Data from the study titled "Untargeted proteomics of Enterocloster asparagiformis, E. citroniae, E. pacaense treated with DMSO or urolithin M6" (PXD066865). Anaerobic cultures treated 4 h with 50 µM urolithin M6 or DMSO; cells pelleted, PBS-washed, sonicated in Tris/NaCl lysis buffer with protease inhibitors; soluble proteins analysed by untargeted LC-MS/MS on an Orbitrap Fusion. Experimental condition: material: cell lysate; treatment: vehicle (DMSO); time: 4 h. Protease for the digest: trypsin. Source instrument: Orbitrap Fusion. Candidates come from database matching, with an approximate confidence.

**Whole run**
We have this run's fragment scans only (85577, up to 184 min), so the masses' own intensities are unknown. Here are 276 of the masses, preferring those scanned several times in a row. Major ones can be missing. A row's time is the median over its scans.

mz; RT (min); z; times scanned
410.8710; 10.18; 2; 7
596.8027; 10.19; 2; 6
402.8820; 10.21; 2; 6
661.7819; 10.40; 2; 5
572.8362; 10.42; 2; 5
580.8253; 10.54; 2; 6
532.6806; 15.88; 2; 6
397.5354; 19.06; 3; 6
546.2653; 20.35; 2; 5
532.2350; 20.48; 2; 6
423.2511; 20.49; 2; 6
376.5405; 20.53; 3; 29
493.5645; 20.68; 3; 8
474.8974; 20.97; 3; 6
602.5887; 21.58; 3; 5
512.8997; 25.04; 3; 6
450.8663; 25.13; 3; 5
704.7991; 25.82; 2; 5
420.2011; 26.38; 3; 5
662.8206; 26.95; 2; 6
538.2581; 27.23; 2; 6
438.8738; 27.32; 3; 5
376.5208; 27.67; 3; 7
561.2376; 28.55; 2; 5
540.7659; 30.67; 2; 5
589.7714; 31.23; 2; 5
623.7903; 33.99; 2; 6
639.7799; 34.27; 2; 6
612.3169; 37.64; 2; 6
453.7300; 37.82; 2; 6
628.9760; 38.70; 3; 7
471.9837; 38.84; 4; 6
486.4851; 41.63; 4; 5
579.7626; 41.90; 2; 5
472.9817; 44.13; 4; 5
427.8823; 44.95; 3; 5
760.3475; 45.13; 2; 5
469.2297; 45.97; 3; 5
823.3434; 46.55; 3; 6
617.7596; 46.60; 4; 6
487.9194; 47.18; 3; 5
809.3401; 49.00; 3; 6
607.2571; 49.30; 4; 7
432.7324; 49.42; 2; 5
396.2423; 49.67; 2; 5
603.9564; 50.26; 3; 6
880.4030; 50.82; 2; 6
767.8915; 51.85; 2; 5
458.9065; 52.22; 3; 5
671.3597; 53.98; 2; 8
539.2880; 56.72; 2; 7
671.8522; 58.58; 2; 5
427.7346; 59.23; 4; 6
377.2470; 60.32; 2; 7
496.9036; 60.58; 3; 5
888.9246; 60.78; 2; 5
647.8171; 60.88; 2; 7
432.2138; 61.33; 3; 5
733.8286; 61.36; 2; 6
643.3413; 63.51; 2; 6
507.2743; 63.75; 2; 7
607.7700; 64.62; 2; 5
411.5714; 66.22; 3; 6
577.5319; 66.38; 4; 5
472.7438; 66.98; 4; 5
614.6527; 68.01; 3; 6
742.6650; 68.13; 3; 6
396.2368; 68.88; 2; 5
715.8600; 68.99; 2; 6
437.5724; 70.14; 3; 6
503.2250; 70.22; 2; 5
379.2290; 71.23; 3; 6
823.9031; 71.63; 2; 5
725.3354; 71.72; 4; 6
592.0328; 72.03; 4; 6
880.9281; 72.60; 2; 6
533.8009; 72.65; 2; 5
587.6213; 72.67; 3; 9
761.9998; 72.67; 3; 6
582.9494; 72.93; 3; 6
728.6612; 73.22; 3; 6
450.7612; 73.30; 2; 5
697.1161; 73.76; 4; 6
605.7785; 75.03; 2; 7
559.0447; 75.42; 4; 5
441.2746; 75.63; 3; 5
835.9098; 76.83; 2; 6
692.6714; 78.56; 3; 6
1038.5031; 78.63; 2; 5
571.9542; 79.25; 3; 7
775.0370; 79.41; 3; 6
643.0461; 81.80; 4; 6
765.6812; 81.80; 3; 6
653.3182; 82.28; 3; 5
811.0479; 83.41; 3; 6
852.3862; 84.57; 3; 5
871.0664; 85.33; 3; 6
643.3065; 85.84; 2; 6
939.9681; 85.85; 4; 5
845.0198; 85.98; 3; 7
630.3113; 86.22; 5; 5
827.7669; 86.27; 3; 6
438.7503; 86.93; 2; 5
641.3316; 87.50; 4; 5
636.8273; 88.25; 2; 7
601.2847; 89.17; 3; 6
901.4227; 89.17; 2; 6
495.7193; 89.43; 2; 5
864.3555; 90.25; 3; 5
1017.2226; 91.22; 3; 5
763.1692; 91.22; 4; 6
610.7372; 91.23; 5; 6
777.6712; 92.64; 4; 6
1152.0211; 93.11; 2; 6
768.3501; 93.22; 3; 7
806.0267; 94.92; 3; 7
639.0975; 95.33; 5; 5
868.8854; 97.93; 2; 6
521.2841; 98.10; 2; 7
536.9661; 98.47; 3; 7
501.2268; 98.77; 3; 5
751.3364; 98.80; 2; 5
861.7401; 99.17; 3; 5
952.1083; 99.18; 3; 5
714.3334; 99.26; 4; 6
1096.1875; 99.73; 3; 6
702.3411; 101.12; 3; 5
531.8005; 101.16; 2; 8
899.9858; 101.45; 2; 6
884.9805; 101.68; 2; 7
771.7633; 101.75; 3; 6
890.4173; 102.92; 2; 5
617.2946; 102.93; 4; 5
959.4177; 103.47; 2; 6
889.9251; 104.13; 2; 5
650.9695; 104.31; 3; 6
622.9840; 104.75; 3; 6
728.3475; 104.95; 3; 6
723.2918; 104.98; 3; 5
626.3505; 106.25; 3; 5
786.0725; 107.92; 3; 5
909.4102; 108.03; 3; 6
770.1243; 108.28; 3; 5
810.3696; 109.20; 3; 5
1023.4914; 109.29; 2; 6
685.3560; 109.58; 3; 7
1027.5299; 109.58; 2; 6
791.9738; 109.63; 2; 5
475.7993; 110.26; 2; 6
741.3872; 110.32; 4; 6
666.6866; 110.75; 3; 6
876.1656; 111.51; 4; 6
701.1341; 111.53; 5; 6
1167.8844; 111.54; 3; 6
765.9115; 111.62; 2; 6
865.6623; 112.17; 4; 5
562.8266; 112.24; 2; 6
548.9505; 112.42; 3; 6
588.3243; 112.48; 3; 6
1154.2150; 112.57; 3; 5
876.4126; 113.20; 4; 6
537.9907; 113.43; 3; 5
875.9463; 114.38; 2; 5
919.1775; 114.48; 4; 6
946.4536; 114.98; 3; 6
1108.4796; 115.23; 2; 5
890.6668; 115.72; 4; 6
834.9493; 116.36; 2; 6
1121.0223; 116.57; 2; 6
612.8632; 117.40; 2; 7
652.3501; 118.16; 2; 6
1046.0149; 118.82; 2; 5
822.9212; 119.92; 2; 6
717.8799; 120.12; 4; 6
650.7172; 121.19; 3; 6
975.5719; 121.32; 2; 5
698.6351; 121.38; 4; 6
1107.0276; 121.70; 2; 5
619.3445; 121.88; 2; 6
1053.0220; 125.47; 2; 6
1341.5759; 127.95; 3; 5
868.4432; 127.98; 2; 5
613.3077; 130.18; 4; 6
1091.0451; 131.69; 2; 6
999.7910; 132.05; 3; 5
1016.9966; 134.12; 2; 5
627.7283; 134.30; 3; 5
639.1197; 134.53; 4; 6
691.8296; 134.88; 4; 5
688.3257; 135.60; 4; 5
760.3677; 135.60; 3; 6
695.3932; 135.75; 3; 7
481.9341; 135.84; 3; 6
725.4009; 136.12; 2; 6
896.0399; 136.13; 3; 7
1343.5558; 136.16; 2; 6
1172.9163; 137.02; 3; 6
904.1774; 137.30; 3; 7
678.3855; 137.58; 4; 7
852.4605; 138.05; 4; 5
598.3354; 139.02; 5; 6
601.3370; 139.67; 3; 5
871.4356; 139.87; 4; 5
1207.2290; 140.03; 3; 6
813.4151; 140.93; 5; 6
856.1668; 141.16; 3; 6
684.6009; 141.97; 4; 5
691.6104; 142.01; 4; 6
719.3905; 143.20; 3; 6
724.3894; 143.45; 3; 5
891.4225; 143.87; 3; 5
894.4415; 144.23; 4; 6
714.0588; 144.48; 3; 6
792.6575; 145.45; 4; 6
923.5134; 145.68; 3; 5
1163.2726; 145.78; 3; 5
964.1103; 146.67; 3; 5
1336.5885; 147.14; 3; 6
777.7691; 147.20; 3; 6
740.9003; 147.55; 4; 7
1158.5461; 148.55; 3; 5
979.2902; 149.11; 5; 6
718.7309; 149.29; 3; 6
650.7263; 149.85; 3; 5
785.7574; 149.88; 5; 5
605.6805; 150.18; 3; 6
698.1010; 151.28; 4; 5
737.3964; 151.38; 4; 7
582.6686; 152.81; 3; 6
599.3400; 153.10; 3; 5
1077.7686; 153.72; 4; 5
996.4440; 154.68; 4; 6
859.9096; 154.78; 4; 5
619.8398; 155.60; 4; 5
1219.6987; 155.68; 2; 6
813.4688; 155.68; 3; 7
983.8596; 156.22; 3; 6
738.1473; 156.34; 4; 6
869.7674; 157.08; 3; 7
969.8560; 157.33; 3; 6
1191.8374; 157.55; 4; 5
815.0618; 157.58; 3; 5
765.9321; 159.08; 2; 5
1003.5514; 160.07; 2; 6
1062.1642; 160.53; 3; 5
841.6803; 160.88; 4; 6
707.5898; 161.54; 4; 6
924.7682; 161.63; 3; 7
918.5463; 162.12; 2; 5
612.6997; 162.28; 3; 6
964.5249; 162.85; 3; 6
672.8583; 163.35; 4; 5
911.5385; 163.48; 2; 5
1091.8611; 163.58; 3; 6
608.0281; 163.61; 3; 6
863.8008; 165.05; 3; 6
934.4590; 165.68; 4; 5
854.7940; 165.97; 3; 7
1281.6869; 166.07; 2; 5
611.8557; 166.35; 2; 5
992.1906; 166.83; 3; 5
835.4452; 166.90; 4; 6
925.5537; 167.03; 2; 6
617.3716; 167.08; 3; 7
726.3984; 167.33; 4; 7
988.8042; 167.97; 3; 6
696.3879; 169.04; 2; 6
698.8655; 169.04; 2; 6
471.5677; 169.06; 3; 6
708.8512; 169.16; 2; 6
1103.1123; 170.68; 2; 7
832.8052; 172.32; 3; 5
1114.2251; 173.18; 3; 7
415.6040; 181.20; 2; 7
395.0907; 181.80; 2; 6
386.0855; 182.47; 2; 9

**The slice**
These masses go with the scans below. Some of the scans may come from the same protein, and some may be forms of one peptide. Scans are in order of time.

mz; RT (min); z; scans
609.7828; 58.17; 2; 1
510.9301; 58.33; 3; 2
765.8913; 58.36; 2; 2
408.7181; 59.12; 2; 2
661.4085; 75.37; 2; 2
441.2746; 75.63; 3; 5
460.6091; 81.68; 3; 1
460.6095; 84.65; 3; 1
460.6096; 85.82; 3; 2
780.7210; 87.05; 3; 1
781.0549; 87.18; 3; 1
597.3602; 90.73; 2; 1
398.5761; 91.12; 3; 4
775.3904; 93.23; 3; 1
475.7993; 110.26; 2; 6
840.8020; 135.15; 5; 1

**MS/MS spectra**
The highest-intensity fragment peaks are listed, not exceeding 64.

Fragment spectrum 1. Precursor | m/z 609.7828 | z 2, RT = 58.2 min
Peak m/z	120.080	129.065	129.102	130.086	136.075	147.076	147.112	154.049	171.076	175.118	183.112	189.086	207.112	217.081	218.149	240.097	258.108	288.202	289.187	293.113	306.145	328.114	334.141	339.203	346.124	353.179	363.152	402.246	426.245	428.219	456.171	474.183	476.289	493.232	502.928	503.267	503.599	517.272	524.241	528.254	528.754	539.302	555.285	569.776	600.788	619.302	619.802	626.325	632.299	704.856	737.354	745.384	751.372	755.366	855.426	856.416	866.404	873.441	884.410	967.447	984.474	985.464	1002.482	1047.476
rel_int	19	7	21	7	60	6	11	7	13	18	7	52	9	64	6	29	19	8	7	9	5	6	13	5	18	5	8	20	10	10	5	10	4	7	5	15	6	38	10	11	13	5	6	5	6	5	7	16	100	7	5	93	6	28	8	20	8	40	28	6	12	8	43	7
Possible identities: {"SEEQLDDNLR": "99%"}
Peak assignments: 175.118: y1, 288.202: y2, 402.246: y3, 517.272: y4, 632.299: y5, 745.384: y6, 873.441: y7, 1002.482: y8, 217.081: b2, 346.124: b3, 474.183: b4, 855.426: y7-H2O, 856.416: y7-NH3, 428.219: y7-H2O++, 984.474: y8-H2O, 985.464: y8-NH3, 493.232: y8-NH3++, 328.114: b3-H2O, 456.171: b4-H2O, 189.086: a2, 240.097: int. EQ-H2O, 258.108: int. EQ

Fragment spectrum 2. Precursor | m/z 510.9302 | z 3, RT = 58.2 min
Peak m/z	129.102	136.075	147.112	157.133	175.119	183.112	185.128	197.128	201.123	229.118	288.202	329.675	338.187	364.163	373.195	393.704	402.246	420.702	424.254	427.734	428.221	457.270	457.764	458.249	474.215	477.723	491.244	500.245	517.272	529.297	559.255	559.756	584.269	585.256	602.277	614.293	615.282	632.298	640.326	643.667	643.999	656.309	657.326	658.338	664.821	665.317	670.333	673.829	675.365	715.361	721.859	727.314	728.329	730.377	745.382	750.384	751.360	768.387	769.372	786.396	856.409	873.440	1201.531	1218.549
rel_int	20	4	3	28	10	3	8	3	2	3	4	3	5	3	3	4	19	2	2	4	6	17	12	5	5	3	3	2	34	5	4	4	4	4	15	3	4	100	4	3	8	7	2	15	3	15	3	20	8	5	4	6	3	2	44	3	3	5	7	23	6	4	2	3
Relative to scan 1, the neutral mass is about 312.22 Da heavier. Shared peaks include that scan's y1, y2, y3, y4, y5, y6 and y7. Moved by the same mass: that scan's b2 to 529.297 (b5 here), b3 to 658.338 (b6 here), b4 to 786.396 (b7 here).
Possible identities: {"ALKSEEQLDDNLR": "99%"}
Peak assignments: 175.119: y1, 288.202: y2, 402.246: y3, 517.272: y4, 632.298: y5, 745.382: y6, 373.195: y6++, 873.440: y7, 1218.549: y10, 673.829: y11++, 730.377: y12++, 185.128: b2, 529.297: b5, 658.338: b6, 329.675: b6++, 786.396: b7, 393.704: b7++, 500.245: y4-NH3, 614.293: y5-H2O, 856.409: y7-NH3, 428.221: y7-H2O++, 1201.531: y10-NH3, 664.821: y11-H2O++, 665.317: y11-NH3++, 721.859: y12-NH3++, 640.326: b6-H2O, 768.387: b7-H2O, 769.372: b7-NH3, 157.133: a2, 201.123: int. LD-CO, 229.118: int. LD, 474.215: int. KSEE

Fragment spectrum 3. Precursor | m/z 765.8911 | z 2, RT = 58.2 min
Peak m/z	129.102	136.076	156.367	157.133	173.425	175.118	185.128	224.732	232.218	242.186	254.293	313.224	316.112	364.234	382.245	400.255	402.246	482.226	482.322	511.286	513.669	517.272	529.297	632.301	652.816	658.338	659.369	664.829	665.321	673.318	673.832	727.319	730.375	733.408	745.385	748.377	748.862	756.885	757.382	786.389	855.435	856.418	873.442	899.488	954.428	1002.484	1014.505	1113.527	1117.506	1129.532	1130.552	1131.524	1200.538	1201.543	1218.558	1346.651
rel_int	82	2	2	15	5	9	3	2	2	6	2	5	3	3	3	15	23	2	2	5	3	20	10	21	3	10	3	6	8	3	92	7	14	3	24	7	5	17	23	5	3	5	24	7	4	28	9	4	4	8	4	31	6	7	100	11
The same neutral mass as scan 2, at another charge and at about the same time. Recurring here: scan 2's y3, y4, y5, y6, y7, y10, y11++ and y12++.
Possible identities: {"ALKSEEQLDDNLR": "99%"}
Peak assignments: 175.118: y1, 402.246: y3, 517.272: y4, 632.301: y5, 745.385: y6, 873.442: y7, 1002.484: y8, 1131.524: y9, 1218.558: y10, 1346.651: y11, 673.832: y11++, 730.375: y12++, 185.128: b2, 313.224: b3, 400.255: b4, 529.297: b5, 658.338: b6, 786.389: b7, 899.488: b8, 1014.505: b9, 1129.532: b10, 855.435: y7-H2O, 856.418: y7-NH3, 1113.527: y9-H2O, 1200.538: y10-H2O, 1201.543: y10-NH3, 664.829: y11-H2O++, 665.321: y11-NH3++, 382.245: b4-H2O, 511.286: b5-H2O, 157.133: a2, 756.885: prec-H2O++, 757.382: prec-NH3++, 242.186: int. LK

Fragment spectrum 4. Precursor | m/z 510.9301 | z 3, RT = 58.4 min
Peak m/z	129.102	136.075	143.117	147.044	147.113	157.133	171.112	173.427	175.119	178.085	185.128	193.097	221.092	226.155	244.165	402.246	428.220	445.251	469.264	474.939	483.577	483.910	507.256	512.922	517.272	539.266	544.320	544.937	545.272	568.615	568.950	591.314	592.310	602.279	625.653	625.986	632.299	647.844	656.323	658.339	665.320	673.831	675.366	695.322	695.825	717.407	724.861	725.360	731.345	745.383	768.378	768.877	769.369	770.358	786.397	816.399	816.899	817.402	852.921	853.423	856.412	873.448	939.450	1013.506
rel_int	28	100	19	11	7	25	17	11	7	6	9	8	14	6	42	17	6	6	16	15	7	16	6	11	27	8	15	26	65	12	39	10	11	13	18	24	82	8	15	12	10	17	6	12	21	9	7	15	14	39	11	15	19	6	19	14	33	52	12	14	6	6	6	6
The same precursor as scan 2 and at about the same time. The peaks in common include scan 2's b7, y1, y3, y4, y5, y6, y7 and y11++.
Possible identities: {"ALKSEEQLDDNLR": "99%"}
Peak assignments: 175.119: y1, 402.246: y3, 517.272: y4, 632.299: y5, 745.383: y6, 873.448: y7, 673.831: y11++, 185.128: b2, 658.339: b6, 786.397: b7, 856.412: y7-NH3, 428.220: y7-H2O++, 665.320: y11-NH3++, 769.369: b7-NH3, 157.133: a2

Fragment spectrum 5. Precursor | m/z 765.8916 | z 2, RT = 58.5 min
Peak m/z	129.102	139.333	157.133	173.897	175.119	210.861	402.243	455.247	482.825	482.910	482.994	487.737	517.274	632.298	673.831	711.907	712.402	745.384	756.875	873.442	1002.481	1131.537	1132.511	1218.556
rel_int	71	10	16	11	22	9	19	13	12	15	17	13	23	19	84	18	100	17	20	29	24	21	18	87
The same neutral mass as scan 2, at another charge and at about the same time. The peaks in common include scan 2's y1, y3, y4, y5, y6, y7, y10 and y11++.
Possible identities: {"ALKSEEQLDDNLR": "99%"}
Peak assignments: 175.119: y1, 402.243: y3, 517.274: y4, 632.298: y5, 745.384: y6, 873.442: y7, 1002.481: y8, 1131.537: y9, 1218.556: y10, 673.831: y11++, 157.133: a2

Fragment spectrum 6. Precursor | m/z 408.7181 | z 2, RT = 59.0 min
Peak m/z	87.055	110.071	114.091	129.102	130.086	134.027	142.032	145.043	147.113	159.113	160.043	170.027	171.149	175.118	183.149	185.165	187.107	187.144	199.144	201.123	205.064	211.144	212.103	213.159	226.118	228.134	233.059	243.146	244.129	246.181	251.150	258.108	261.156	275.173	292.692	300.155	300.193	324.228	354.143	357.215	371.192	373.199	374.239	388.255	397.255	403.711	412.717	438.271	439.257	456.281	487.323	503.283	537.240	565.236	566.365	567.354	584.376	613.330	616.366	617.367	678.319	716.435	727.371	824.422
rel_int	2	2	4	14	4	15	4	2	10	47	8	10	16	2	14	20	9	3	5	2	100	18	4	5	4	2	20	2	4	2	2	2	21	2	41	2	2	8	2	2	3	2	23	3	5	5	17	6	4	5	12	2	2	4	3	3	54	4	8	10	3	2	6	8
Possible identities: {"AC[+58.0055]PLLNK": "90%"}
Peak assignments: 147.113: y1, 261.156: y2, 374.239: y3, 487.323: y4, 584.376: y5, 292.692: y5++, 373.199: y6++, 233.059: b2, 129.102: y1-H2O, 130.086: y1-NH3, 243.146: y2-H2O, 244.129: y2-NH3, 357.215: y3-NH3, 567.354: y5-NH3, 205.064: a2, 183.149: int. PL-CO, 211.144: int. PL, 228.134: int. LN, 324.228: int. PLL, 438.271: int. PLLN, 87.055: imm(N)

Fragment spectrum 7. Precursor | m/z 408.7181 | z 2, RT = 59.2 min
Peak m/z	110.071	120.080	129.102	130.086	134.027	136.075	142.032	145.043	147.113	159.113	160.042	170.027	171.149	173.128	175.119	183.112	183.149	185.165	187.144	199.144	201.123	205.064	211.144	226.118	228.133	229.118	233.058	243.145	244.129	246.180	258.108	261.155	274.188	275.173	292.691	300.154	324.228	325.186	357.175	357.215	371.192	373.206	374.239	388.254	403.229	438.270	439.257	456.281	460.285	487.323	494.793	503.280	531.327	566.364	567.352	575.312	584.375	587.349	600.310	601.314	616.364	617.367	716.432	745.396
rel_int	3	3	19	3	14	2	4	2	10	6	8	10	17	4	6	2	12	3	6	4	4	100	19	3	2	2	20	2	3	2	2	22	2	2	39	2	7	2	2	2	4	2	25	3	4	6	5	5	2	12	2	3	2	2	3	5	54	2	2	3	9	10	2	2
Same precursor as scan 6 and at about the same time. Recurring here: that scan's b2, y1, y2, y3, y4, y5 and y5++.
Possible identities: {"AC[+58.0055]PLLNK": "90%"}
Peak assignments: 147.113: y1, 261.155: y2, 374.239: y3, 487.323: y4, 584.375: y5, 292.691: y5++, 745.396: y6, 233.058: b2, 129.102: y1-H2O, 130.086: y1-NH3, 243.145: y2-H2O, 244.129: y2-NH3, 357.215: y3-NH3, 567.352: y5-NH3, 205.064: a2, 183.149: int. PL-CO, 211.144: int. PL, 228.133: int. LN, 324.228: int. PLL, 438.270: int. PLLN

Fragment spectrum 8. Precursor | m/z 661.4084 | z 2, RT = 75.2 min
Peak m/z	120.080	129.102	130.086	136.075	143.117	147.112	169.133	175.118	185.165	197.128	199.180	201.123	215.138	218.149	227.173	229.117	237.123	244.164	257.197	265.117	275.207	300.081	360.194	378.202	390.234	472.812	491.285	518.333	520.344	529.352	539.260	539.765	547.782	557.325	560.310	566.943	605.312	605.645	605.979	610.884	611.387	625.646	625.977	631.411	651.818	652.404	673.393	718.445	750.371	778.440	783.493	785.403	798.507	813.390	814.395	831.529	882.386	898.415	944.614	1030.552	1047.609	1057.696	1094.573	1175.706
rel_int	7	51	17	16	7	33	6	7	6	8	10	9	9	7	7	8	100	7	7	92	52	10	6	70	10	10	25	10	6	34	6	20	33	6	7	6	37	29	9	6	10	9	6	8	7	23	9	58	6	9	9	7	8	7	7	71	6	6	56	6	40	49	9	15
Possible identities: {"TYLLLSLKDKK": "99%"}
Peak assignments: 147.112: y1, 275.207: y2, 390.234: y3, 518.333: y4, 631.411: y5, 718.445: y6, 831.529: y7, 944.614: y8, 472.812: y8++, 1057.696: y9, 529.352: y9++, 610.884: y10++, 265.117: b2, 378.202: b3, 491.285: b4, 1047.609: b9, 1175.706: b10, 129.102: y1-H2O, 130.086: y1-NH3, 257.197: y2-H2O, 520.344: y9-H2O++, 360.194: b3-H2O, 673.393: b6-H2O, 237.123: a2, 652.404: prec-H2O++, 199.180: int. LL-CO, 201.123: int. LS, 227.173: int. LL, 136.075: imm(Y), 611.387: y10++ 13C

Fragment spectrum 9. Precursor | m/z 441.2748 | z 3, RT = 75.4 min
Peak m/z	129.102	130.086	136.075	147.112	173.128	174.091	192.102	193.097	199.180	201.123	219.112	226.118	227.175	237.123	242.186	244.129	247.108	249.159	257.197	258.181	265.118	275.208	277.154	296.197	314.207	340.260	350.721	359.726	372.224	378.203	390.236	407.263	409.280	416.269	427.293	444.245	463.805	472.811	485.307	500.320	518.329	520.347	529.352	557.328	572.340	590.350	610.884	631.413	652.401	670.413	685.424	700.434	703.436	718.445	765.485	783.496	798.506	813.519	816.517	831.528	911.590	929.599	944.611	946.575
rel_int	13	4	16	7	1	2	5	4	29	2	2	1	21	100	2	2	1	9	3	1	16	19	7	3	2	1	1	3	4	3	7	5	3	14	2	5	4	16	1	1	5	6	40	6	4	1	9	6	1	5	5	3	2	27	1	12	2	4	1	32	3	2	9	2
The same neutral mass as scan 8, at another charge and at about the same time. The peaks in common include that scan's y4, y5, y6, y7, y8, y8++, y9++ and y10++.
Possible identities: {"TYLLLSLKDKK": "99%"}
Peak assignments: 147.112: y1, 275.208: y2, 390.236: y3, 518.329: y4, 631.413: y5, 718.445: y6, 359.726: y6++, 831.528: y7, 416.269: y7++, 944.611: y8, 472.811: y8++, 529.352: y9++, 610.884: y10++, 265.118: b2, 378.203: b3, 129.102: y1-H2O, 130.086: y1-NH3, 257.197: y2-H2O, 258.181: y2-NH3, 372.224: y3-H2O, 500.320: y4-H2O, 700.434: y6-H2O, 350.721: y6-H2O++, 813.519: y7-H2O, 407.263: y7-H2O++, 463.805: y8-H2O++, 520.347: y9-H2O++, 247.108: b2-H2O, 237.123: a2, 173.128: int. LS-CO, 199.180: int. LL-CO, 201.123: int. LS, 227.175: int. LL, 242.186: int. LK, 244.129: int. KD, 249.159: int. YL-CO, 277.154: int. YL, 296.197: int. LLS-H2O, 314.207: int. LLS, 340.260: int. LLL, 427.293: int. LLLS, 444.245: int. SLKD, 485.307: int. LKDK, 136.075: imm(Y)

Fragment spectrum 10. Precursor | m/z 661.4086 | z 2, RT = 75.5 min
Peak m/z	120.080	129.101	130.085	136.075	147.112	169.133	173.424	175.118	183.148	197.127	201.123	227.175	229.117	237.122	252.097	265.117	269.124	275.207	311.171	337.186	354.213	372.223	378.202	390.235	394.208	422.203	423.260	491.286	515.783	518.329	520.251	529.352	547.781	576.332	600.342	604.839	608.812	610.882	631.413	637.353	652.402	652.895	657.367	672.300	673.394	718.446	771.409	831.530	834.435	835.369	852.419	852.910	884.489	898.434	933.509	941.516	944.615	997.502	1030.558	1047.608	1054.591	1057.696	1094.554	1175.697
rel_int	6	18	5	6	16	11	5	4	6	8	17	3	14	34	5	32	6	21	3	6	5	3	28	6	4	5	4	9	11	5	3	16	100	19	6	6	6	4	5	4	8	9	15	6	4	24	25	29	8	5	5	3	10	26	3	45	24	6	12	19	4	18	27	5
Same neutral mass as scan 9, in a different charge state and at about the same time. The peaks in common include that scan's y3, y4, y5, y6, y7, y8, y9++ and y10++.
Possible identities: {"TYLLLSLKDKK": "99%"}
Peak assignments: 147.112: y1, 275.207: y2, 390.235: y3, 518.329: y4, 631.413: y5, 718.446: y6, 831.530: y7, 944.615: y8, 1057.696: y9, 529.352: y9++, 610.882: y10++, 265.117: b2, 378.202: b3, 491.286: b4, 1047.608: b9, 1175.697: b10, 129.101: y1-H2O, 130.085: y1-NH3, 372.223: y3-H2O, 673.394: b6-H2O, 237.122: a2, 652.402: prec-H2O++, 652.895: prec-NH3++, 201.123: int. LS, 227.175: int. LL, 136.075: imm(Y)
Probable co-eluting peptide: VEPVNM(+15.99)VDYIK, charge 2, m/z 661.84; its peaks: 229.117: b2, 423.260: y3, 637.353: y5, 898.434: y7, 997.502: y8, 1094.554: y9

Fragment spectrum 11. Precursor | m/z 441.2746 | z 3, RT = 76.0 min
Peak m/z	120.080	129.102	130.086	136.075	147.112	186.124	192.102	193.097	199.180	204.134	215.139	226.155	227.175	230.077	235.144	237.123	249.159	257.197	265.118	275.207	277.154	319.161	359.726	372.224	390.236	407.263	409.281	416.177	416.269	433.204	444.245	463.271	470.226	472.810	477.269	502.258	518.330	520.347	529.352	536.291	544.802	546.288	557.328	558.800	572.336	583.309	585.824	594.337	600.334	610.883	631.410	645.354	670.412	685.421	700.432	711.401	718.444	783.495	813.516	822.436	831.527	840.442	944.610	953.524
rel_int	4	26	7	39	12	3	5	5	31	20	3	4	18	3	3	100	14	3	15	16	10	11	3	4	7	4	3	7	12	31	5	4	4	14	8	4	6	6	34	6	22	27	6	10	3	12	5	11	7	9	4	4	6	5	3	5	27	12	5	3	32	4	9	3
Same neutral mass as scan 8, at another charge. The peaks in common include that scan's y4, y5, y6, y7, y8, y8++, y9++ and y10++.
Possible identities: {"TYLLLSLKDKK": "99%"}
Peak assignments: 147.112: y1, 275.207: y2, 390.236: y3, 518.330: y4, 631.410: y5, 718.444: y6, 359.726: y6++, 831.527: y7, 416.269: y7++, 944.610: y8, 472.810: y8++, 529.352: y9++, 610.883: y10++, 265.118: b2, 129.102: y1-H2O, 130.086: y1-NH3, 257.197: y2-H2O, 372.224: y3-H2O, 700.432: y6-H2O, 813.516: y7-H2O, 407.263: y7-H2O++, 520.347: y9-H2O++, 237.123: a2, 199.180: int. LL-CO, 227.175: int. LL, 249.159: int. YL-CO, 277.154: int. YL, 444.245: int. SLKD, 136.075: imm(Y)

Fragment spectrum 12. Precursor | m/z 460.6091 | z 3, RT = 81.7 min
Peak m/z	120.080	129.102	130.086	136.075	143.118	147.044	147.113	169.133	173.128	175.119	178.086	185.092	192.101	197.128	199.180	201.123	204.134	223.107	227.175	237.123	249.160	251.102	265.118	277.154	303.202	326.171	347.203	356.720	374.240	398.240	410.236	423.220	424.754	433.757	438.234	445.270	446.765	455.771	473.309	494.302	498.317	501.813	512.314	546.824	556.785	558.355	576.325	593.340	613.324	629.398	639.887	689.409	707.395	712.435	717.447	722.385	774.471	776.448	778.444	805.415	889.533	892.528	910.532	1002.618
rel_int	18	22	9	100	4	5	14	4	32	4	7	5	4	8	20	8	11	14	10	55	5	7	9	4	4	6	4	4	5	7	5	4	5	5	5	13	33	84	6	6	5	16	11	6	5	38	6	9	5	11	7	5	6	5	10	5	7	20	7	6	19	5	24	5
Possible identities: {"TYLLLSLK(+58.01)DKK": "35%", "TYLLLSLKDK(+58.01)K": "35%"}
The doubt is over which residue is modified.
Peak assignments (best match): 147.113: y1, 776.448: y6, 889.533: y7, 445.270: y7++, 1002.618: y8, 501.813: y8++, 558.355: y9++, 639.887: y10++, 265.118: b2, 129.102: y1-H2O, 130.086: y1-NH3, 237.123: a2, 136.075: imm(Y)

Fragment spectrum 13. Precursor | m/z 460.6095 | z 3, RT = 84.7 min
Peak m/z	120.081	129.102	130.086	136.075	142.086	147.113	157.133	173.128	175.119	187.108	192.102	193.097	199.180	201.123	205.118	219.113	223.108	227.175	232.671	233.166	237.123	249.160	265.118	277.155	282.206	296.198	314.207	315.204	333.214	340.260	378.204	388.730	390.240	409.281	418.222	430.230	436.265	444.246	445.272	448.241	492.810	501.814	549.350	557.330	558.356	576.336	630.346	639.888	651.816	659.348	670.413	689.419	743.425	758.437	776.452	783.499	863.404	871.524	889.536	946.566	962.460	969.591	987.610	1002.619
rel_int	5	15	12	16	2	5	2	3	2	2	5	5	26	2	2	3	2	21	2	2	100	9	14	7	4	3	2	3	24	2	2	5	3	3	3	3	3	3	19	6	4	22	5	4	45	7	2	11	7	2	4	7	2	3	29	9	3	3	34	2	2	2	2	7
Against scan 10, this peptide measures about 58.00 Da heavier. The peaks in common include scan 10's b2, b3 and y1. Shifted by that mass: scan 10's y2 to 333.214, y3 to 448.241, y4 to 576.336, y5 to 689.419, y6 to 776.452.
Possible identities: {"TYLLLSLKDK(+58.01)K": "75%"}
Peak assignments: 147.113: y1, 333.214: y2, 448.241: y3, 576.336: y4, 689.419: y5, 776.452: y6, 388.730: y6++, 889.536: y7, 445.272: y7++, 1002.619: y8, 501.814: y8++, 558.356: y9++, 639.888: y10++, 265.118: b2, 378.204: b3, 129.102: y1-H2O, 130.086: y1-NH3, 315.204: y2-H2O, 430.230: y3-H2O, 758.437: y6-H2O, 871.524: y7-H2O, 436.265: y7-H2O++, 492.810: y8-H2O++, 549.350: y9-H2O++, 237.123: a2, 173.128: int. LS-CO, 199.180: int. LL-CO, 201.123: int. LS, 227.175: int. LL, 249.160: int. YL-CO, 277.155: int. YL, 296.198: int. LLS-H2O, 314.207: int. LLS, 340.260: int. LLL, 390.240: int. YLL, 444.246: int. SLKD, 136.075: imm(Y)

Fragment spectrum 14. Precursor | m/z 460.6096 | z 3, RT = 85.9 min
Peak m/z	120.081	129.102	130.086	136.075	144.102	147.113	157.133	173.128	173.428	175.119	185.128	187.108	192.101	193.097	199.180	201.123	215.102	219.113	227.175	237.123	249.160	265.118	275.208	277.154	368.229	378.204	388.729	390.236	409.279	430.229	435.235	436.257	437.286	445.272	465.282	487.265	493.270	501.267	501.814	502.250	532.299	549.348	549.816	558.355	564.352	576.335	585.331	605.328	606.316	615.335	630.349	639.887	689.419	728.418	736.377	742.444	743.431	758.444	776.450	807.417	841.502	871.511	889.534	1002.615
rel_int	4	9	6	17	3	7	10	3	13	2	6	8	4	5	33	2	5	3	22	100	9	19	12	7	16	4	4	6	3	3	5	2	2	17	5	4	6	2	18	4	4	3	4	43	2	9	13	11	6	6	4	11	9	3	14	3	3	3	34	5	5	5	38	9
Against scan 10, the neutral mass is about 58.00 Da heavier. Recurring here: that scan's b2, b3, y1, y2 and y3. Shifted by that mass: scan 10's y4 to 576.335, y5 to 689.419, y6 to 776.450, y7 to 889.534, y8 to 1002.615.
Possible identities: {"TYLLLSLK(+58.01)DKK": "75%"}
Peak assignments: 147.113: y1, 275.208: y2, 390.236: y3, 576.335: y4, 689.419: y5, 776.450: y6, 388.729: y6++, 889.534: y7, 445.272: y7++, 1002.615: y8, 501.814: y8++, 558.355: y9++, 639.887: y10++, 265.118: b2, 378.204: b3, 129.102: y1-H2O, 130.086: y1-NH3, 187.108: y3-NH3++, 758.444: y6-H2O, 549.348: y9-H2O++, 237.123: a2, 173.128: int. LS-CO, 199.180: int. LL-CO, 201.123: int. LS, 227.175: int. LL, 249.160: int. YL-CO, 277.154: int. YL, 430.229: int. K(+58.01)DK, 502.250: int. SLK(+58.01)D, 136.075: imm(Y)

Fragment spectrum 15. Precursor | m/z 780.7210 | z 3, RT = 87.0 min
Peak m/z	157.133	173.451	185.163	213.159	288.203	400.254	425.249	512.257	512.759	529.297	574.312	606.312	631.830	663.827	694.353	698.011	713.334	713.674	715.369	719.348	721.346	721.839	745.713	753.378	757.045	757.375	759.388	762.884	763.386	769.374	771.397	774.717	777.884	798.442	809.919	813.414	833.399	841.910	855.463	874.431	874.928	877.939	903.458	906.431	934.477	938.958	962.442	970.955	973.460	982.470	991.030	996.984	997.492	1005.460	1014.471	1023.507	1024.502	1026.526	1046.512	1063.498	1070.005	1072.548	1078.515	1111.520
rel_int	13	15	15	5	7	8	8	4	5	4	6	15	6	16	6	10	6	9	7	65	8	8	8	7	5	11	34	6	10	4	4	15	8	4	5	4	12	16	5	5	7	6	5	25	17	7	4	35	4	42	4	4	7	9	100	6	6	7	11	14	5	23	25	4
Compared with scan 2, this peptide measures about 809.37 Da heavier. Shared peaks include scan 2's b5. Shifted by that mass, divided by the ion's charge: scan 2's y6++ to 777.884 (y12++ here), y11++ to 1078.515 (y17++ here).
Possible identities: {"ALKSEEQLDDNLRYELM(+15.99)TR": "99%"}
Peak assignments: 606.312: y9++, 663.827: y10++, 721.346: y11++, 777.884: y12++, 841.910: y13++, 906.431: y14++, 970.955: y15++, 1014.471: y16++, 1078.515: y17++, 719.348: y17+++, 757.045: y18+++, 400.254: b4, 529.297: b5, 574.312: y9-CH4SO++, 631.830: y10-CH4SO++, 833.399: y13-NH3++, 874.431: y14-CH4SO++, 938.958: y15-CH4SO++, 962.442: y15-NH3++, 982.470: y16-CH4SO++, 1005.460: y16-H2O++, 1046.512: y17-CH4SO++, 1070.005: y17-NH3++, 769.374: b7-NH3, 997.492: b9-NH3, 1111.520: b10-H2O, 157.133: a2, 759.388: prec-CH4SO+++, 774.717: prec-H2O+++, 757.375: y18+++ 13C, 874.928: y14-CH4SO++ 13C

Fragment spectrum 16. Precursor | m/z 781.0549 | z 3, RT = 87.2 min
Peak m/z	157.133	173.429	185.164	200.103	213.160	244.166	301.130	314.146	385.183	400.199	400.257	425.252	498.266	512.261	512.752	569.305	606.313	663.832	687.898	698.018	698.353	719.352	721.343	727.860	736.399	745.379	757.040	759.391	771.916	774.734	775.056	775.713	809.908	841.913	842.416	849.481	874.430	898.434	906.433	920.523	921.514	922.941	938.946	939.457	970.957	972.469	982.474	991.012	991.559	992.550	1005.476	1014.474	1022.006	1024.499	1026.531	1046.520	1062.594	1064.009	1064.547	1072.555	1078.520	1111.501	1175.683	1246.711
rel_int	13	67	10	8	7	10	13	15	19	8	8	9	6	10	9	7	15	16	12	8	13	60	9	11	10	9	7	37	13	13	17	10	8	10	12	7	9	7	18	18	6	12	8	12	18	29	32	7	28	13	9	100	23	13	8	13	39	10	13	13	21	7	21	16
Possible identities: {"ALKSEEQLDDNLRYELM(+15.99)TR at M+1": "90%"}
Peak assignments: 606.313: y9++, 663.832: y10++, 721.343: y11++, 841.913: y13++, 906.433: y14++, 970.957: y15++, 1014.474: y16++, 1078.520: y17++, 719.352: y17+++, 757.040: y18+++, 400.257: b4, 874.430: y14-CH4SO++, 982.474: y16-CH4SO++, 1005.476: y16-H2O++, 1046.520: y17-CH4SO++, 157.133: a2, 759.391: prec-CH4SO+++, 775.056: prec-NH3+++, 842.416: y13++ 13C

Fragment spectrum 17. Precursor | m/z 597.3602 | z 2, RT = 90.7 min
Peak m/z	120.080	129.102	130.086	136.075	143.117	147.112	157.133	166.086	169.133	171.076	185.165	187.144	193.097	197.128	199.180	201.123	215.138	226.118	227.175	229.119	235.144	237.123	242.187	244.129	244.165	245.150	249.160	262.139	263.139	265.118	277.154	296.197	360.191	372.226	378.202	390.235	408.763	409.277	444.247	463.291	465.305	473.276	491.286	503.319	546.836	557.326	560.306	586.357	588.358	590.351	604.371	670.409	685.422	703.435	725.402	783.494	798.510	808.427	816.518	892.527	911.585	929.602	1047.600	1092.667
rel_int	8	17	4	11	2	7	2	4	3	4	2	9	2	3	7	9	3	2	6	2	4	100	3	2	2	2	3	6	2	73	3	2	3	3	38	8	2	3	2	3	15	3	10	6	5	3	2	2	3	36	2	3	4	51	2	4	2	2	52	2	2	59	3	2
Compared with scan 11, this peptide measures about 128.10 Da lighter. The peaks in common include that scan's b2 and y1. Moved by the same mass: scan 11's y3 to 262.139 (y2 here), y4 to 390.235 (y3 here), y5 to 503.319 (y4 here), y6 to 590.351 (y5 here), y7 to 703.435 (y6 here).
Possible identities: {"TYLLLSLKDK": "99%"}
Peak assignments: 147.112: y1, 262.139: y2, 390.235: y3, 503.319: y4, 590.351: y5, 703.435: y6, 816.518: y7, 408.763: y7++, 929.602: y8, 465.305: y8++, 1092.667: y9, 546.836: y9++, 265.118: b2, 378.202: b3, 491.286: b4, 604.371: b5, 1047.600: b9, 129.102: y1-H2O, 130.086: y1-NH3, 244.129: y2-H2O, 372.226: y3-H2O, 685.422: y6-H2O, 798.510: y7-H2O, 911.585: y8-H2O, 360.191: b3-H2O, 473.276: b4-H2O, 586.357: b5-H2O, 237.123: a2, 463.291: a4, 588.358: prec-H2O++, 199.180: int. LL-CO, 201.123: int. LS, 227.175: int. LL, 242.187: int. LK, 249.160: int. YL-CO, 277.154: int. YL, 444.247: int. SLKD, 136.075: imm(Y)

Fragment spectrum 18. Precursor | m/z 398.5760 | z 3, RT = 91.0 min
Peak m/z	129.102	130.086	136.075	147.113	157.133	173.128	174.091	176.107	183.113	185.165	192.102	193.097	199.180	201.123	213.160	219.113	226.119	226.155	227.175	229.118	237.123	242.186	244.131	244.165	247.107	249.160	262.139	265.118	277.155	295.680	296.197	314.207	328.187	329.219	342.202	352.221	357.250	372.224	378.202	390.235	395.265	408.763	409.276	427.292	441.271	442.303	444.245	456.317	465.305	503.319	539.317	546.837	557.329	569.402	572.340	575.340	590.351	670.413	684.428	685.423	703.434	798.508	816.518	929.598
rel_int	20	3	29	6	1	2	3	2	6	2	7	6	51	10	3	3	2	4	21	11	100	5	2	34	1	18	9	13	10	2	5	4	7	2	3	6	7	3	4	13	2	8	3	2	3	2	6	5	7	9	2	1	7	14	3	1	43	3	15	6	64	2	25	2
The same neutral mass as scan 17, at another charge and at about the same time. Recurring here: scan 17's y4, y5, y6, y7, y7++, y8, y8++ and y9++.
Possible identities: {"TYLLLSLKDK": "99%"}
Peak assignments: 147.113: y1, 262.139: y2, 390.235: y3, 503.319: y4, 590.351: y5, 295.680: y5++, 703.434: y6, 352.221: y6++, 816.518: y7, 408.763: y7++, 929.598: y8, 465.305: y8++, 546.837: y9++, 265.118: b2, 378.202: b3, 129.102: y1-H2O, 130.086: y1-NH3, 244.131: y2-H2O, 372.224: y3-H2O, 572.340: y5-H2O, 685.423: y6-H2O, 798.508: y7-H2O, 247.107: b2-H2O, 237.123: a2, 173.128: int. LS-CO, 183.113: int. LS-H2O, 199.180: int. LL-CO, 201.123: int. LS, 227.175: int. LL, 242.186: int. LK, 249.160: int. YL-CO, 277.155: int. YL, 296.197: int. LLS-H2O, 314.207: int. LLS, 329.219: int. SLK, 427.292: int. LLLS, 442.303: int. LSLK, 444.245: int. SLKD, 136.075: imm(Y)

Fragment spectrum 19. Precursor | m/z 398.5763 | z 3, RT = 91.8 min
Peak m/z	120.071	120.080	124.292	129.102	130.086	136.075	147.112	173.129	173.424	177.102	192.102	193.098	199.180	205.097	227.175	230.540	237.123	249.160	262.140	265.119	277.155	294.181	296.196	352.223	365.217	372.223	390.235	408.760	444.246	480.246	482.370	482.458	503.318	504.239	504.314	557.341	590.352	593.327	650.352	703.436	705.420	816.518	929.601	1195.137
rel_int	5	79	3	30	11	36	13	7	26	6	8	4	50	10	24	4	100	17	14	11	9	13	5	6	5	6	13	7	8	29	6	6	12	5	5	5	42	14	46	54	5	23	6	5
Same precursor as scan 18. Shared peaks include that scan's y3, y4, y5, y6, y6++, y7, y7++ and y8.
Possible identities: {"TYLLLSLKDK": "99%"}
Peak assignments: 147.112: y1, 262.140: y2, 390.235: y3, 503.318: y4, 590.352: y5, 703.436: y6, 352.223: y6++, 816.518: y7, 408.760: y7++, 929.601: y8, 265.119: b2, 129.102: y1-H2O, 130.086: y1-NH3, 372.223: y3-H2O, 237.123: a2, 199.180: int. LL-CO, 227.175: int. LL, 249.160: int. YL-CO, 277.155: int. YL, 444.246: int. SLKD, 136.075: imm(Y)

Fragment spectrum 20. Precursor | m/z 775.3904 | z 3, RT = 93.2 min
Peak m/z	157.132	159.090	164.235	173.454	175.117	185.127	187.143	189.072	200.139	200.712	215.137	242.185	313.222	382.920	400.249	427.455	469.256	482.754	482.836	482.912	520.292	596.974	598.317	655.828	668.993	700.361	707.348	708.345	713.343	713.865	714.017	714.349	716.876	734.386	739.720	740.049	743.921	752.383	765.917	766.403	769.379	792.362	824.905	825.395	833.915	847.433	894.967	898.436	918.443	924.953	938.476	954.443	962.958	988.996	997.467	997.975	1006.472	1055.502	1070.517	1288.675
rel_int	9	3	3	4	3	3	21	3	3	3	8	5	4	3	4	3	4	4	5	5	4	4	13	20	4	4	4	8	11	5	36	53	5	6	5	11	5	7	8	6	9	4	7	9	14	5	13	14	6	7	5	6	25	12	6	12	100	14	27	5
Compared with scan 15, this peptide measures about 15.99 Da lighter. Recurring here: scan 15's b4. Shifted by that mass, divided by the ion's charge: that scan's y9++ to 598.317, y10++ to 655.828, y11++ to 713.343, y13++ to 833.915, y14++ to 898.436.
Possible identities: {"ALKSEEQLDDNLRYELMTR": "99%"}
Peak assignments: 175.117: y1, 520.292: y4, 598.317: y9++, 655.828: y10++, 713.343: y11++, 833.915: y13++, 898.436: y14++, 962.958: y15++, 1006.472: y16++, 1070.517: y17++, 714.017: y17+++, 185.127: b2, 313.222: b3, 400.249: b4, 824.905: y13-H2O++, 825.395: y13-NH3++, 954.443: y15-NH3++, 157.132: a2, 769.379: prec-H2O+++, 242.185: int. LK, 714.349: y17+++ 13C

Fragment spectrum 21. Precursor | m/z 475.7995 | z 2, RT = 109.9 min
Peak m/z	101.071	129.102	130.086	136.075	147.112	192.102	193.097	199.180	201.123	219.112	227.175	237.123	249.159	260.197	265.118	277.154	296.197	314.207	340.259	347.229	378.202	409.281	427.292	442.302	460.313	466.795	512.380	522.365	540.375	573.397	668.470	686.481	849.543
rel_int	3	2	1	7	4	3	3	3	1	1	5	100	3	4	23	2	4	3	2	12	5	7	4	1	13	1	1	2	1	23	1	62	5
Relative to scan 17, the neutral mass is about 243.12 Da lighter. Recurring here: scan 17's b2, b3 and y1. Shifted by that mass: scan 17's y4 to 260.197 (y2 here), y5 to 347.229 (y3 here), y6 to 460.313 (y4 here), y7 to 573.397 (y5 here), y8 to 686.481 (y6 here).
Possible identities: {"TYLLLSLK": "99%"}
Peak assignments: 147.112: y1, 260.197: y2, 347.229: y3, 460.313: y4, 573.397: y5, 686.481: y6, 849.543: y7, 265.118: b2, 378.202: b3, 129.102: y1-H2O, 130.086: y1-NH3, 442.302: y4-H2O, 668.470: y6-H2O, 237.123: a2, 466.795: prec-H2O++, 199.180: int. LL-CO, 201.123: int. LS, 227.175: int. LL, 249.159: int. YL-CO, 277.154: int. YL, 296.197: int. LLS-H2O, 314.207: int. LLS, 340.259: int. LLL, 427.292: int. LLLS, 136.075: imm(Y)

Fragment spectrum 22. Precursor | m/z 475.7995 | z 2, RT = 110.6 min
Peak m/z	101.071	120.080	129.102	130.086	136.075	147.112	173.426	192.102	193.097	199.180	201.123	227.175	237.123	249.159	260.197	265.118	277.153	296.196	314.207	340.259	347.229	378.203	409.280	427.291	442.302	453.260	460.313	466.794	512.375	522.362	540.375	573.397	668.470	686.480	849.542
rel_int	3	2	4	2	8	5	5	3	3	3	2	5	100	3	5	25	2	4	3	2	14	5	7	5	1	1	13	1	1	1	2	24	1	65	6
The same precursor as scan 21. Shared peaks include scan 21's b3, y1, y2, y3, y4, y5, y6 and y7.
Possible identities: {"TYLLLSLK": "99%"}
Peak assignments: 147.112: y1, 260.197: y2, 347.229: y3, 460.313: y4, 573.397: y5, 686.480: y6, 849.542: y7, 265.118: b2, 378.203: b3, 129.102: y1-H2O, 130.086: y1-NH3, 442.302: y4-H2O, 668.470: y6-H2O, 237.123: a2, 466.794: prec-H2O++, 199.180: int. LL-CO, 201.123: int. LS, 227.175: int. LL, 249.159: int. YL-CO, 277.153: int. YL, 296.196: int. LLS-H2O, 314.207: int. LLS, 340.259: int. LLL, 427.291: int. LLLS, 136.075: imm(Y)

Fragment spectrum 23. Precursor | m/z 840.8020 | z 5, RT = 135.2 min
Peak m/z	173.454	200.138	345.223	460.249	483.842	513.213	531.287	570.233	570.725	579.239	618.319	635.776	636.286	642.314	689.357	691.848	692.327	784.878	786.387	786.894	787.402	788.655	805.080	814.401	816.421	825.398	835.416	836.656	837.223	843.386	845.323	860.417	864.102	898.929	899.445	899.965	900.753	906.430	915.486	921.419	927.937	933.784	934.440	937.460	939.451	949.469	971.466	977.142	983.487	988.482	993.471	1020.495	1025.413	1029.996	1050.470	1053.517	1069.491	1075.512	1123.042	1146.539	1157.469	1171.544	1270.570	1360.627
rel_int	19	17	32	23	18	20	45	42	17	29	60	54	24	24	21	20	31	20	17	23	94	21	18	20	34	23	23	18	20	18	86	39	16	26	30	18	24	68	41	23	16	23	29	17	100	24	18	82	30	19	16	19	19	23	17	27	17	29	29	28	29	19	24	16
Possible identities: {"LC[+58.0055]HGDFNPTNIIVGDDGKWYVIDWVHASQGNASADVAR at M+1": "90%"}
Peak assignments: 345.223: y3, 460.249: y4, 531.287: y5, 618.319: y6, 689.357: y7, 860.417: y9, 988.482: y10, 1075.512: y11, 1146.539: y12, 642.314: y13++, 691.848: y14++, 784.878: y15++, 898.929: y17++, 1029.996: y19++, 1123.042: y20++, 906.430: y25+++, 939.451: y26+++, 977.142: y27+++, 845.323: b7, 1157.469: b10, 579.239: b10++, 1270.570: b11, 635.776: b11++, 692.327: b12++, 786.387: y8-NH3, 843.386: y9-NH3, 971.466: y10-NH3, 1025.413: b9-H2O, 513.213: b9-H2O++, 570.233: b10-H2O++, 570.725: b10-NH3++

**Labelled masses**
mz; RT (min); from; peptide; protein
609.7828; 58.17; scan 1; SEEQLDDNLR; Phosphotransferase (A0A3E2V3K6)
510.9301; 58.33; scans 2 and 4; ALKSEEQLDDNLR; Phosphotransferase (A0A3E2V3K6)
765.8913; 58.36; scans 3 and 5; ALKSEEQLDDNLR; Phosphotransferase (A0A3E2V3K6)
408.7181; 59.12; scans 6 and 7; AC[+58.0055]PLLNK; Phosphotransferase (A0A3E2V3K6)
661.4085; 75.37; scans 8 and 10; TYLLLSLKDKK; Phosphotransferase (A0A3E2V3K6)
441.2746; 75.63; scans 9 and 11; TYLLLSLKDKK; Phosphotransferase (A0A3E2V3K6)
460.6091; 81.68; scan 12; TYLLLSLK(+58.01)DKK (only a guess); Phosphotransferase (A0A3E2V3K6), if the peptide is right
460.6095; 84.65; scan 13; TYLLLSLKDK(+58.01)K (uncertain); Phosphotransferase (A0A3E2V3K6), if the peptide is right
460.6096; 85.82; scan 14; TYLLLSLK(+58.01)DKK (uncertain); Phosphotransferase (A0A3E2V3K6), if the peptide is right
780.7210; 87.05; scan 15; ALKSEEQLDDNLRYELM(+15.99)TR; Phosphotransferase (A0A3E2V3K6)
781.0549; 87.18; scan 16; ALKSEEQLDDNLRYELM(+15.99)TR at M+1; Phosphotransferase (A0A3E2V3K6)
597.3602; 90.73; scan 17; TYLLLSLKDK; Phosphotransferase (A0A3E2V3K6)
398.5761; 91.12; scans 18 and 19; TYLLLSLKDK; Phosphotransferase (A0A3E2V3K6)
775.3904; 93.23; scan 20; ALKSEEQLDDNLRYELMTR; Phosphotransferase (A0A3E2V3K6)
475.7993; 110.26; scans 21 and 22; TYLLLSLK; Phosphotransferase (A0A3E2V3K6)
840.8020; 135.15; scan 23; LC[+58.0055]HGDFNPTNIIVGDDGKWYVIDWVHASQGNASADVAR at M+1; Phosphotransferase (A0A3E2V3K6)

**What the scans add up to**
- Scans 1, 2, 3, 4, 5, 6, 7, 8, 9, 10, 11, 15, 16, 17, 18, 19, 20, 21, 22 and 23: 8 peptides of Phosphotransferase (ABID13_002155, A0A3E2V3K6, Enterocloster citroniae). These scans cover residues 106-112, 120-138 and 148-196 of its 249 residues. Scans 12, 13 and 14 may belong here too.